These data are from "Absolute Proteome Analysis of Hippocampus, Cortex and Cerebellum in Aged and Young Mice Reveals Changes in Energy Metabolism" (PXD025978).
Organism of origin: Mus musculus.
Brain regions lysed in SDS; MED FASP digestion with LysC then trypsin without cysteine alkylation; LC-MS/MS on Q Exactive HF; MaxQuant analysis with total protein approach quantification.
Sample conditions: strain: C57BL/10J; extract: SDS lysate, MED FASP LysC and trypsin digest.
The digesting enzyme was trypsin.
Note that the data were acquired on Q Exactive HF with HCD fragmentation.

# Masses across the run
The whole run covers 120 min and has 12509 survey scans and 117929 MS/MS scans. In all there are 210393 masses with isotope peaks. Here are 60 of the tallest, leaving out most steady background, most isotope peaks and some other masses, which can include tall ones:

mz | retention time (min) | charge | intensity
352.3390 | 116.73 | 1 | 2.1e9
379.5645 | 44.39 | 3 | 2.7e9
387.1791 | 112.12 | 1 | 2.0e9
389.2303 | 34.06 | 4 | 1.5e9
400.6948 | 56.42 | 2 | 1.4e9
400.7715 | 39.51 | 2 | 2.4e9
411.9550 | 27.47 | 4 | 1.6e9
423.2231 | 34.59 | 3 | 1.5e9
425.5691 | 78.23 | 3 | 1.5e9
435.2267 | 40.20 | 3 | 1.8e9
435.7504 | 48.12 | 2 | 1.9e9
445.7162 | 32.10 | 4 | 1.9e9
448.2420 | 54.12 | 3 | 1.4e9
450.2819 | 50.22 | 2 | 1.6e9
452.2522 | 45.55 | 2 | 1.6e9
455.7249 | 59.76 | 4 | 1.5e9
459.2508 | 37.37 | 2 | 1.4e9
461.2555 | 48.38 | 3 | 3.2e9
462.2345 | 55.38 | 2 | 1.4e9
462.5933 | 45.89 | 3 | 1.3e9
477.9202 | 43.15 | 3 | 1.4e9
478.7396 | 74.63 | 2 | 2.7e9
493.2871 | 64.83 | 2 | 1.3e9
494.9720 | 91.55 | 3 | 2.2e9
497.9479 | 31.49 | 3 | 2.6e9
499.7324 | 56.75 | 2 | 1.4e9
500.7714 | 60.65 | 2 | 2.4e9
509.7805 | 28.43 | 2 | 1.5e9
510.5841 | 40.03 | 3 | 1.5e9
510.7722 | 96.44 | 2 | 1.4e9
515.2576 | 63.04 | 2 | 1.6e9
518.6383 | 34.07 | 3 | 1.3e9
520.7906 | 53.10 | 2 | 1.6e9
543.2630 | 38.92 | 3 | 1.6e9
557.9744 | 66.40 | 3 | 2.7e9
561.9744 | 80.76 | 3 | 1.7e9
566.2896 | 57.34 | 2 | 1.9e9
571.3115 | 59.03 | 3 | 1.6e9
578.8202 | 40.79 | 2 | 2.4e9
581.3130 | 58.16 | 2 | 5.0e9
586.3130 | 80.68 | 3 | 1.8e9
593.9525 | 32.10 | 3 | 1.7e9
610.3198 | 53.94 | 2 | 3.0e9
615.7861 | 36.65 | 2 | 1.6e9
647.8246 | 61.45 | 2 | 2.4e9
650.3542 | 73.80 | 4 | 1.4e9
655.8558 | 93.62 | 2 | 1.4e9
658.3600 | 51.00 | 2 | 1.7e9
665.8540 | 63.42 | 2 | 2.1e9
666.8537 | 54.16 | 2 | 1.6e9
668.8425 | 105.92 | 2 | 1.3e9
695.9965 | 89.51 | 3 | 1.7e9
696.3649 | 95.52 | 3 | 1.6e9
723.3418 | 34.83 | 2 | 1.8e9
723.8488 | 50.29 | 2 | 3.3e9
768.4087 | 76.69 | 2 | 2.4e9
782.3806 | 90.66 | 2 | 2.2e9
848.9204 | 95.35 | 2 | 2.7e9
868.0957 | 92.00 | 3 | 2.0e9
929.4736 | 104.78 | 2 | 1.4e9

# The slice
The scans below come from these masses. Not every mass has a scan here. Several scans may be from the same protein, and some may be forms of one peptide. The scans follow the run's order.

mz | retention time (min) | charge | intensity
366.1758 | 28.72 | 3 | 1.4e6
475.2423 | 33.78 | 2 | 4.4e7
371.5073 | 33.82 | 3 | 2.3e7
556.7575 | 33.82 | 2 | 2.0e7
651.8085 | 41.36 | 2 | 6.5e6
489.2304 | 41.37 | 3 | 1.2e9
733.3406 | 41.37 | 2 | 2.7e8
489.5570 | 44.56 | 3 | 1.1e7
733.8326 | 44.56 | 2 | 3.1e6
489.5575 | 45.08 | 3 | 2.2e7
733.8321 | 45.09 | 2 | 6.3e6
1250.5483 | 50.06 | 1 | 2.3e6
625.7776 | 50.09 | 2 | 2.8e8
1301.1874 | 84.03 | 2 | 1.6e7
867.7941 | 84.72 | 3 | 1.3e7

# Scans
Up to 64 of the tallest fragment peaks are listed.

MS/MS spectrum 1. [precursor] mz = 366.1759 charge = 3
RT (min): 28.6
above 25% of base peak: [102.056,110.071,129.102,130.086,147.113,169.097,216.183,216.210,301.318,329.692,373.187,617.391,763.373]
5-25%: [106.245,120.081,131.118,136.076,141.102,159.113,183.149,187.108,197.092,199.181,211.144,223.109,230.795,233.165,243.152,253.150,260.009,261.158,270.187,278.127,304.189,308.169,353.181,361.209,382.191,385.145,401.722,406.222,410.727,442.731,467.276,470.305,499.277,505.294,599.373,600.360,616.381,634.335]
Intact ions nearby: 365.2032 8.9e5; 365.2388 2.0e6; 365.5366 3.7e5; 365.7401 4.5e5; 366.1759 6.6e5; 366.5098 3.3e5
Peaks accounted for:
ion	m/z
y1+ +K	147.113
y3+ +CR	406.222
y4+ +V	505.294
y4++	253.150
y5+ +E	634.335
y6+ +E	763.373
y6++	382.191
y1-H2O+	129.102
y1-NH3+	130.086
y6-H2O++	373.187
imm E	102.056
Peptide call: M(+15.99)SVEEVCRK
Confidence: 99%
Source protein: Sodium/potassium-transporting ATPase subunit alpha-3 (Atp1a3, Q6PIC6)

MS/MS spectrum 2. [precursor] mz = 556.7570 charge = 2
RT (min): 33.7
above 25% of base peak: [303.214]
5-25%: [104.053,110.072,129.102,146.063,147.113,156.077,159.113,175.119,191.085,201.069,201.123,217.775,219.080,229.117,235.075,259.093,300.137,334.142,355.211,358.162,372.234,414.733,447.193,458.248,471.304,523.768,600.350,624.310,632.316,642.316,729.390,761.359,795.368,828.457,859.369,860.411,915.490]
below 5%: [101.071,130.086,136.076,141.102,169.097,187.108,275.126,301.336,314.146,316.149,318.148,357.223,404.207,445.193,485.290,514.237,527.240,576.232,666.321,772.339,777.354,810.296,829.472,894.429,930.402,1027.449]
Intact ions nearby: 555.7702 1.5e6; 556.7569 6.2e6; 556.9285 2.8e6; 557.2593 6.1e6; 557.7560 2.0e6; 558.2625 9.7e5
Peaks accounted for:
ion	m/z
y1+ +K	147.113
y2+ +R	303.214
y5+ +EVC(+31.99)	666.321
y6+ +E	795.368
y7+ +V	894.429
b2+ +MS	219.080
b3+ +V	318.148
b4+ +E	447.193
b5+ +E	576.232
b7+ +VC(+31.99)	810.296
y1-H2O+	129.102
y1-NH3+	130.086
y6-H2O+	777.354
b2-H2O+	201.069
b3-H2O+	300.137
a2+	191.085
internal-SV-CO	159.113
internal-SV-H2O	169.097
internal-SV	187.108
internal-VE-CO	201.123
internal-VE	229.117
internal-VC(+31.99)	235.075
internal-EE	259.093
internal-SVE	316.149
internal-VEE	358.162
internal-SVEE	445.193
imm M	104.053
Peptide call: MSVEEVC(+31.99)RK
Confidence: 85%
Source protein: Sodium/potassium-transporting ATPase subunit alpha-3 (Atp1a3, Q6PIC6)

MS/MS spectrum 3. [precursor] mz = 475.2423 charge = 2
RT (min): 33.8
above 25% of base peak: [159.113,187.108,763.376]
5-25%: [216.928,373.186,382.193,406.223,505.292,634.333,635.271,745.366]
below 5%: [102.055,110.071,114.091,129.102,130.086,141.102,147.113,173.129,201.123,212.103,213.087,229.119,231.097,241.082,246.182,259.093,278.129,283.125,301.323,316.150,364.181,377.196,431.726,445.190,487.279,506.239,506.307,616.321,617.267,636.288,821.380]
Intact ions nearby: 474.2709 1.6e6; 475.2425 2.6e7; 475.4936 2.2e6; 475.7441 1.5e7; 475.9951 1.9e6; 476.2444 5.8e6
Against scan 1, this peptide measures about 147.04 Da lighter. The peaks in common include scan 1's y1+, y3+, y4+, y5+, y6+ and y6++.
Peaks accounted for:
ion	m/z
y1+ +K	147.113
y3+ +CR	406.223
y4+ +V	505.292
y5+ +E	634.333
y6+ +E	763.376
y6++	382.193
y7++ +V	431.726
b2+ +SV	187.108
b3+ +E	316.150
b4+ +E	445.190
y1-H2O+	129.102
y1-NH3+	130.086
y4-H2O+	487.279
y5-H2O+	616.321
y6-H2O+	745.366
y6-H2O++	373.186
a2+	159.113
internal-VE-CO	201.123
internal-VE	229.119
internal-EE-CO	231.097
internal-EE-H2O	241.082
internal-EE	259.093
imm E	102.055
Peptide call: SVEEVCRK
Confidence: 99%
Source protein: Sodium/potassium-transporting ATPase subunit alpha-3 (Atp1a3, Q6PIC6)

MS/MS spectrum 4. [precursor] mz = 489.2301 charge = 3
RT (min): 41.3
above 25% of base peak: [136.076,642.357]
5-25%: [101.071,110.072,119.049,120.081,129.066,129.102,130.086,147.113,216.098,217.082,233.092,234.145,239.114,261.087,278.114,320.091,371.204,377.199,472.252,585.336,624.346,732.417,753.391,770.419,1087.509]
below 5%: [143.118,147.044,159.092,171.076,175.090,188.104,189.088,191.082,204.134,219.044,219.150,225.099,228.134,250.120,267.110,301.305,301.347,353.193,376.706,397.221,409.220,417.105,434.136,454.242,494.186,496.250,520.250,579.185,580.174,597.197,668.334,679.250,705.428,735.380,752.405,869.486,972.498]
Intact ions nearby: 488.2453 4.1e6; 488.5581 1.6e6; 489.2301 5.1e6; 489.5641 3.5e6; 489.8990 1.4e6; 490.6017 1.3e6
Peaks accounted for:
ion	m/z
y1+ +K	147.113
y2+ +S	234.145
y3+ +H	371.204
y4+ +T	472.252
y5+ +L	585.336
y6+ +G	642.357
y7+ +Q	770.419
y8+ +V	869.486
y9+ +C	972.498
b2+ +YN	278.114
b4+ +TD	494.186
b5+ +C	597.197
y1-H2O+	129.102
y1-NH3+	130.086
y3-H2O+	353.193
y4-H2O+	454.242
y6-H2O+	624.346
y7-H2O+	752.405
y7-NH3+	753.391
y7-H2O++	376.706
y7-NH3++	377.199
b2-NH3+	261.087
b5-H2O+	579.185
b5-NH3+	580.174
a2+	250.120
internal-NT-CO	188.104
internal-TD-CO	189.088
internal-NT	216.098
internal-TD	217.082
internal-DC	219.044
internal-HS	225.099
internal-VQ	228.134
internal-TH	239.114
internal-TDC	320.091
internal-GLTH	409.220
internal-NTDC	434.136
imm Q	101.071
imm H	110.072
imm Y	136.076
Peptide call: YNTDCVQGLTHSK
Confidence: 99%
Source protein: Sodium/potassium-transporting ATPase subunit alpha-3 (Atp1a3, Q6PIC6)

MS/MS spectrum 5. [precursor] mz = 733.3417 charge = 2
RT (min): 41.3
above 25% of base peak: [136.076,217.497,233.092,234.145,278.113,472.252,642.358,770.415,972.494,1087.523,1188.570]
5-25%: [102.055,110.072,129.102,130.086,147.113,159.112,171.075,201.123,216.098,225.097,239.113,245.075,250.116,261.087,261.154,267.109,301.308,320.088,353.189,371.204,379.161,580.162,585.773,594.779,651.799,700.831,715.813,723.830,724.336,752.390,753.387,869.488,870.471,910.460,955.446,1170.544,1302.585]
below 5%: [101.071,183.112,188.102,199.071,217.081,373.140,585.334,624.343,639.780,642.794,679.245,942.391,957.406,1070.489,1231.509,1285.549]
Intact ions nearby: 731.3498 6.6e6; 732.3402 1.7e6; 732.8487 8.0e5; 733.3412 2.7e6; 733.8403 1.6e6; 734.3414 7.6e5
The same neutral mass as scan 4, in a different charge state and at about the same time. The peaks in common include scan 4's y2+, y3+, y4+, y5+, y6+, y7+, y8+ and y9+.
Peaks accounted for:
ion	m/z
y1+ +K	147.113
y2+ +S	234.145
y3+ +H	371.204
y4+ +T	472.252
y5+ +L	585.334
y6+ +G	642.358
y7+ +Q	770.415
y8+ +V	869.488
y9+ +C	972.494
y10+ +D	1087.523
y11+ +T	1188.570
b2+ +YN	278.113
b3+ +T	379.161
y1-H2O+	129.102
y1-NH3+	130.086
y3-H2O+	353.189
y6-H2O+	624.343
y7-NH3+	753.387
y10-NH3+	1070.489
b2-NH3+	261.087
b6-NH3+	679.245
a2+	250.116
precursor-H2O++	724.336
internal-NT-CO	188.102
internal-TD-H2O	199.071
internal-NT	216.098
internal-TD	217.081
internal-HS	225.097
internal-TH	239.113
imm Q	101.071
imm H	110.072
imm Y	136.076
Peptide call: YNTDCVQGLTHSK
Confidence: 99%
Source protein: Sodium/potassium-transporting ATPase subunit alpha-3 (Atp1a3, Q6PIC6)

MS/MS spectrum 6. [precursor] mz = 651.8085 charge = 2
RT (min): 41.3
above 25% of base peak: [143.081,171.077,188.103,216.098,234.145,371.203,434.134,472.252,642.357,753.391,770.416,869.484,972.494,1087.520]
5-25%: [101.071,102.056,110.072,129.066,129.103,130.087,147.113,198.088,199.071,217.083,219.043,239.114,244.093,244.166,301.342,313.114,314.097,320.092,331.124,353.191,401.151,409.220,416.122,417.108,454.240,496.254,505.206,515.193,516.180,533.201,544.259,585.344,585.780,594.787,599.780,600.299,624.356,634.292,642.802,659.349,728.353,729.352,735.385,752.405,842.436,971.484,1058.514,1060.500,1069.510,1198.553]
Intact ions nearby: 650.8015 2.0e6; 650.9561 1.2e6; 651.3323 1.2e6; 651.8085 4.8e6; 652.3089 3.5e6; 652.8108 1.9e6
Against scan 4, the neutral mass is about 163.07 Da lighter. The two peak together, so the shorter may have broken off the longer in the ion source. Recurring here: scan 4's y1+, y2+, y3+, y4+, y6+, y7+, y8+ and y9+. Shifted by that mass: that scan's b4+ to 331.124 (b3+ here), b5+ to 434.134 (b4+ here).
Peaks accounted for:
ion	m/z
y1+ +K	147.113
y2+ +S	234.145
y3+ +H	371.203
y4+ +T	472.252
y6+ +GL	642.357
y7+ +Q	770.416
y8+ +V	869.484
y9+ +C	972.494
y10+ +D	1087.520
y10++	544.259
y11++ +T	594.787
b2+ +NT	216.098
b3+ +D	331.124
b4+ +C	434.134
b5+ +V	533.201
y1-H2O+	129.103
y1-NH3+	130.087
y3-H2O+	353.191
y4-H2O+	454.240
y7-H2O+	752.405
y7-NH3+	753.391
y10-H2O+	1069.510
y11-H2O++	585.780
b2-H2O+	198.088
b2-NH3+	199.071
b3-H2O+	313.114
b3-NH3+	314.097
b4-H2O+	416.122
b4-NH3+	417.108
b5-H2O+	515.193
b5-NH3+	516.180
a2+	188.103
a5+	505.206
precursor-H2O++	642.802
internal-TD	217.083
internal-DC	219.043
internal-TH	239.114
internal-TDC	320.092
internal-GLTH	409.220
imm Q	101.071
imm H	110.072
Peptide call: NTDCVQGLTHSK
Confidence: 99%
Source protein: Sodium/potassium-transporting ATPase subunit alpha-3 (Atp1a3, Q6PIC6)

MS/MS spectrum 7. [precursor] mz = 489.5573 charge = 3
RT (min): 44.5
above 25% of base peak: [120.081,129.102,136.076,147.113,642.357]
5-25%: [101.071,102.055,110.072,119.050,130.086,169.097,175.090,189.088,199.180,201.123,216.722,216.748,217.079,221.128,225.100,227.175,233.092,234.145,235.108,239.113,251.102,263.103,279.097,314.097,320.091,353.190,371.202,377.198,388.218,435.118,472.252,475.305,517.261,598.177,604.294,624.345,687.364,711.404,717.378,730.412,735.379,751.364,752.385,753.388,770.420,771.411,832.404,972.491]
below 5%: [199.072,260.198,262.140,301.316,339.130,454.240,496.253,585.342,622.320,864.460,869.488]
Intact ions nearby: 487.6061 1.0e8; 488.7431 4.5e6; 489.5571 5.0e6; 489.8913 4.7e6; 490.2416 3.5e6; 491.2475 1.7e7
Compared with scan 5, this peptide measures about 0.98 Da heavier. The peaks in common include scan 5's y2+, y3+, y4+, y5+, y6+, y7+, y8+ and y9+. Shifted by that mass: scan 5's b2+ to 279.097.
Peaks accounted for:
ion	m/z
y1+ +K	147.113
y2+ +S	234.145
y3+ +H	371.202
y4+ +T	472.252
y5+ +L	585.342
y6+ +G	642.357
y7+ +Q	770.420
y8+ +V	869.488
y9+ +C	972.491
b2+ +YN(+0.98)	279.097
b5+ +TDC	598.177
y1-H2O+	129.102
y1-NH3+	130.086
y3-H2O+	353.190
y4-H2O+	454.240
y6-H2O+	624.345
y7-NH3+	753.388
y7-NH3++	377.198
a2+	251.102
internal-HS	225.100
internal-TH	239.113
internal-TDC	320.091
internal-N(+0.98)TDC	435.118
imm Q	101.071
imm H	110.072
imm Y	136.076
Peptide call: YN(+0.98)TDCVQGLTHSK
Confidence: 98%
Source protein: Sodium/potassium-transporting ATPase subunit alpha-3 (Atp1a3, Q6PIC6)

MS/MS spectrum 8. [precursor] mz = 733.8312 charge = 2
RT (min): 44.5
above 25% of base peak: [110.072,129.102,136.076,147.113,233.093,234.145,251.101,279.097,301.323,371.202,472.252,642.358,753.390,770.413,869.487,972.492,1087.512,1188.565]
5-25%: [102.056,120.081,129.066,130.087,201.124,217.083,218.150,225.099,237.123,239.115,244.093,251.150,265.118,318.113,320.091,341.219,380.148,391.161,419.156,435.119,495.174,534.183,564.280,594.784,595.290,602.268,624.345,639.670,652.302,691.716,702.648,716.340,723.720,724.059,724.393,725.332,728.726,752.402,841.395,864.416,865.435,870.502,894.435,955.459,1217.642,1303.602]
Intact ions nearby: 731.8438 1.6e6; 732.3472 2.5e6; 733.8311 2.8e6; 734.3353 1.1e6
Same neutral mass as scan 7, at another charge and at about the same time. Recurring here: scan 7's y1+, y2+, y3+, y4+, y6+, y7+, y8+ and y9+.
Peaks accounted for:
ion	m/z
y1+ +K	147.113
y2+ +S	234.145
y3+ +H	371.202
y4+ +T	472.252
y6+ +GL	642.358
y7+ +Q	770.413
y8+ +V	869.487
y9+ +C	972.492
y10+ +D	1087.512
y11+ +T	1188.565
y11++	594.784
y12+ +N(+0.98)	1303.602
y12++	652.302
b2+ +YN(+0.98)	279.097
b3+ +T	380.148
b4+ +D	495.174
y1-H2O+	129.102
y1-NH3+	130.087
y6-H2O+	624.345
y7-H2O+	752.402
y7-NH3+	753.390
y9-NH3+	955.459
a2+	251.101
precursor-NH3++	725.332
internal-N(+0.98)T	217.083
internal-HS	225.099
internal-TH	239.115
internal-DCV	318.113
internal-TDC	320.091
internal-N(+0.98)TDC	435.119
imm H	110.072
imm Y	136.076
y11++ M+1	595.290
Peptide call: YN(+0.98)TDCVQGLTHSK
Confidence: 99%
Source protein: Sodium/potassium-transporting ATPase subunit alpha-3 (Atp1a3, Q6PIC6)

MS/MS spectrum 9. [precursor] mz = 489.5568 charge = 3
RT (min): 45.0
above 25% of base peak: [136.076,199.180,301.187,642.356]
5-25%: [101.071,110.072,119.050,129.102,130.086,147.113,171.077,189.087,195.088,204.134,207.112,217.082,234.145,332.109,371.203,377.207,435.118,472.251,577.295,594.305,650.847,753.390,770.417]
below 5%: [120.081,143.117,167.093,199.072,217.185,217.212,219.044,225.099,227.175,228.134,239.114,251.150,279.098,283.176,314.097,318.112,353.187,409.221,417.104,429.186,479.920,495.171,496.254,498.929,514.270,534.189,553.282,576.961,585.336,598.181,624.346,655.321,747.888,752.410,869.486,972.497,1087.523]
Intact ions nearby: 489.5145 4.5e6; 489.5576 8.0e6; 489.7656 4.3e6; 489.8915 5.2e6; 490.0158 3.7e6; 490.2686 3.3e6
The same neutral mass as scan 8, in a different charge state and at about the same time. Recurring here: scan 8's y2+, y3+, y4+, y6+, y7+, y8+, y9+ and y10+.
Peaks accounted for:
ion	m/z
y1+ +K	147.113
y2+ +S	234.145
y3+ +H	371.203
y4+ +T	472.251
y5+ +L	585.336
y6+ +G	642.356
y7+ +Q	770.417
y8+ +V	869.486
y9+ +C	972.497
y10+ +D	1087.523
b2+ +YN(+0.98)	279.098
b4+ +TD	495.171
b5+ +C	598.181
y1-H2O+	129.102
y1-NH3+	130.086
y6-H2O+	624.346
y7-H2O+	752.410
y7-NH3+	753.390
internal-N(+0.98)T-CO	189.087
internal-N(+0.98)T-H2O	199.072
internal-N(+0.98)T	217.082
internal-DC	219.044
internal-HS	225.099
internal-VQ	228.134
internal-TH	239.114
internal-N(+0.98)TD-H2O	314.097
internal-DCV	318.112
internal-N(+0.98)TD	332.109
internal-GLTH	409.221
internal-N(+0.98)TDC	435.118
imm Q	101.071
imm H	110.072
imm Y	136.076
Peptide call: YN(+0.98)TDCVQGLTHSK
Confidence: 98%
Source protein: Sodium/potassium-transporting ATPase subunit alpha-3 (Atp1a3, Q6PIC6)

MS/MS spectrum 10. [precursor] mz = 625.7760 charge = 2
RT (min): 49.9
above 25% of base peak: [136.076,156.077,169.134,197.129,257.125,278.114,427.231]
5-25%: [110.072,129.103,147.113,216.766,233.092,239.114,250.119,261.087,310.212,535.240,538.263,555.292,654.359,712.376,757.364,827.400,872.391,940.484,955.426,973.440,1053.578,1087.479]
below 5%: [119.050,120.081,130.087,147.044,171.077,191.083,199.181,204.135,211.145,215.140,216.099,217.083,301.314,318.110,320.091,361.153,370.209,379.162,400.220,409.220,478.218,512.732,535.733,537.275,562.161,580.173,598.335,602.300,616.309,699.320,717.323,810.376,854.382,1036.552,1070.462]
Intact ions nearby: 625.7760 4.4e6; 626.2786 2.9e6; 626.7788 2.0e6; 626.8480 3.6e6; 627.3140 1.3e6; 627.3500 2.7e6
Relative to scan 4, this peptide measures about 215.13 Da lighter. Shared peaks include that scan's b2+. Shifted by that mass: scan 4's y3+ to 156.077 (y1+ here), y4+ to 257.125 (y2+ here), y5+ to 370.209 (y3+ here), y6+ to 427.231 (y4+ here), y7+ to 555.292 (y5+ here).
Peaks accounted for:
ion	m/z
y1+ +H	156.077
y2+ +T	257.125
y3+ +L	370.209
y4+ +G	427.231
y5+ +Q	555.292
y6+ +V	654.359
y7+ +C	757.364
y8+ +D	872.391
y9+ +T	973.440
y10+ +N	1087.479
b2+ +YN	278.114
b3+ +T	379.162
y2-H2O+	239.114
y4-H2O+	409.220
y5-H2O+	537.275
y5-NH3+	538.263
y8-H2O+	854.382
y9-H2O+	955.426
y9-H2O++	478.218
y10-NH3+	1070.462
y10-H2O++	535.240
y10-NH3++	535.733
b2-NH3+	261.087
b3-H2O+	361.153
b5-NH3+	580.173
a2+	250.119
internal-LT-H2O	197.129
internal-LT	215.140
internal-NT	216.099
internal-TD	217.083
internal-DCV	318.110
internal-TDC	320.091
internal-QGLT	400.220
imm H	110.072
imm Y	136.076
Peptide call: YNTDCVQGLTH
Confidence: 99%
Source protein: Sodium/potassium-transporting ATPase subunit alpha-3 (Atp1a3, Q6PIC6)

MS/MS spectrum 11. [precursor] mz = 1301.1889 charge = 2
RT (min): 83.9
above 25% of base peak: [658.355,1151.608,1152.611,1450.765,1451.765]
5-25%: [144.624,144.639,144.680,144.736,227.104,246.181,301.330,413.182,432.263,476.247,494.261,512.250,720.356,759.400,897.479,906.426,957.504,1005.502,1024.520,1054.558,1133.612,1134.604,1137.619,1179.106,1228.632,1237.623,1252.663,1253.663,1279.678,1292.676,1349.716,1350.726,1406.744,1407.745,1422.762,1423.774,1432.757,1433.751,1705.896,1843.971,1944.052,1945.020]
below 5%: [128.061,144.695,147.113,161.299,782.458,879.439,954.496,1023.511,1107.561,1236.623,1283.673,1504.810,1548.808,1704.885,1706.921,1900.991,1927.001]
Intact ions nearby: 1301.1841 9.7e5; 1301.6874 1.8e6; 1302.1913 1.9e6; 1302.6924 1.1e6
Peaks accounted for:
ion	m/z
y1+ +K	147.113
y2+ +V	246.181
y3+ +W	432.263
y5+ +PE	658.355
y6+ +T	759.400
y8+ +PT	957.504
y9+ +P	1054.558
y10+ +P	1151.608
y11+ +T	1252.663
y16+	1704.885
b7+	782.458
b8+ +D	897.479
b9+ +G	954.496
b12+ +PNA	1236.623
b13+ +L	1349.716
b14+ +T	1450.765
b14-H2O+	1432.757
b14-NH3+	1433.751
b19-NH3+	1927.001
a14+	1422.762
precursor-NH3++	1292.676
internal-PE	227.104
internal-PEW	413.182
internal-PPPTT	494.261
internal-PEWV	512.250
y10+ M+1	1152.611
b12+ M+1	1237.623
y11+ M+1	1253.663
b13+ M+1	1350.726
a14+ M+1	1423.774
b14+ M+1	1451.765
Peptide call: AQEILARDGPNALTPPPTTPEWVK
Confidence: 99%
Source protein: Sodium/potassium-transporting ATPase subunit alpha-3 (Atp1a3, Q6PIC6)

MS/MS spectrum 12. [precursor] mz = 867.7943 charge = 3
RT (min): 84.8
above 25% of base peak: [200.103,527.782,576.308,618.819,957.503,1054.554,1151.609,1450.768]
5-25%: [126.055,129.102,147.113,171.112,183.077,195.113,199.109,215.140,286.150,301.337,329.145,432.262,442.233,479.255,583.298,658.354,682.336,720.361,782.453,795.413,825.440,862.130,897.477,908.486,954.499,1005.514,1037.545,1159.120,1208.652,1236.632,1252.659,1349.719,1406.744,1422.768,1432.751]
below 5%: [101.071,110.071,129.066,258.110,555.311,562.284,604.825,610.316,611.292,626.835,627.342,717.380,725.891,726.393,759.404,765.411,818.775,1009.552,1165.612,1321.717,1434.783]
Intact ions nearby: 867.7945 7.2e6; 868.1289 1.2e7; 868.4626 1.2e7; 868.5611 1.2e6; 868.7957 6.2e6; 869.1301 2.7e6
The same neutral mass as scan 11, at another charge. Shared peaks include scan 11's y1+, y3+, y5+, y6+, y8+, y9+, y10+ and y11+.
Peaks accounted for:
ion	m/z
y1+ +K	147.113
y3+ +WV	432.262
y5+ +PE	658.354
y6+ +T	759.404
y8+ +PT	957.503
y8++	479.255
y9+ +P	1054.554
y9++	527.782
y10+ +P	1151.609
y10++	576.308
y11+ +T	1252.659
y11++	626.835
b2+ +AQ	200.103
b3+ +E	329.145
b4+ +I	442.233
b5+ +L	555.311
b7+ +AR	782.453
b8+ +D	897.477
b9+ +G	954.499
b11++ +PN	583.298
b12+ +A	1236.632
b12++	618.819
b13+ +L	1349.719
b14+ +T	1450.768
b14++	725.891
y1-H2O+	129.102
b2-NH3+	183.077
b14-H2O+	1432.751
b14-NH3++	717.380
a13+	1321.717
a14+	1422.768
internal-TP-CO	171.112
internal-PP	195.113
internal-TP	199.109
internal-LT	215.140
internal-QE	258.110
imm Q	101.071
y11++ M+1	627.342
b14++ M+1	726.393
Peptide call: AQEILARDGPNALTPPPTTPEWVK
Confidence: 99%
Source protein: Sodium/potassium-transporting ATPase subunit alpha-3 (Atp1a3, Q6PIC6)

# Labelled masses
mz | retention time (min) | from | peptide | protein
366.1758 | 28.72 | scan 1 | M(+15.99)SVEEVCRK | Atp1a3
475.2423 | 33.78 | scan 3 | SVEEVCRK | Atp1a3
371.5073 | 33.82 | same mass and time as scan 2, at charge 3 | MSVEEVC(+31.99)RK | Atp1a3
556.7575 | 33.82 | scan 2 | MSVEEVC(+31.99)RK | Atp1a3
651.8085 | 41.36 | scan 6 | NTDCVQGLTHSK | Atp1a3
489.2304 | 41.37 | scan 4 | YNTDCVQGLTHSK | Atp1a3
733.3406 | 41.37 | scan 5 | YNTDCVQGLTHSK | Atp1a3
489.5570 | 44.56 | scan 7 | YN(+0.98)TDCVQGLTHSK | Atp1a3
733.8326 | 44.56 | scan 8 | YN(+0.98)TDCVQGLTHSK | Atp1a3
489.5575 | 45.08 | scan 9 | YN(+0.98)TDCVQGLTHSK | Atp1a3
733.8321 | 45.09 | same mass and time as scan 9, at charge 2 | YN(+0.98)TDCVQGLTHSK | Atp1a3
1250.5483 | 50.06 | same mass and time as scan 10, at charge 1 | YNTDCVQGLTH | Atp1a3
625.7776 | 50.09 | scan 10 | YNTDCVQGLTH | Atp1a3
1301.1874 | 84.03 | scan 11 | AQEILARDGPNALTPPPTTPEWVK | Atp1a3
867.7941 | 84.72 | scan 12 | AQEILARDGPNALTPPPTTPEWVK | Atp1a3

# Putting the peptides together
- Scans 1, 2, 3, 4, 5, 6, 7, 8, 9, 10, 11 and 12: 6 peptides of Sodium/potassium-transporting ATPase subunit alpha-3 (Atp1a3, Q6PIC6). These scans cover residues 36-81 of its 1013 residues.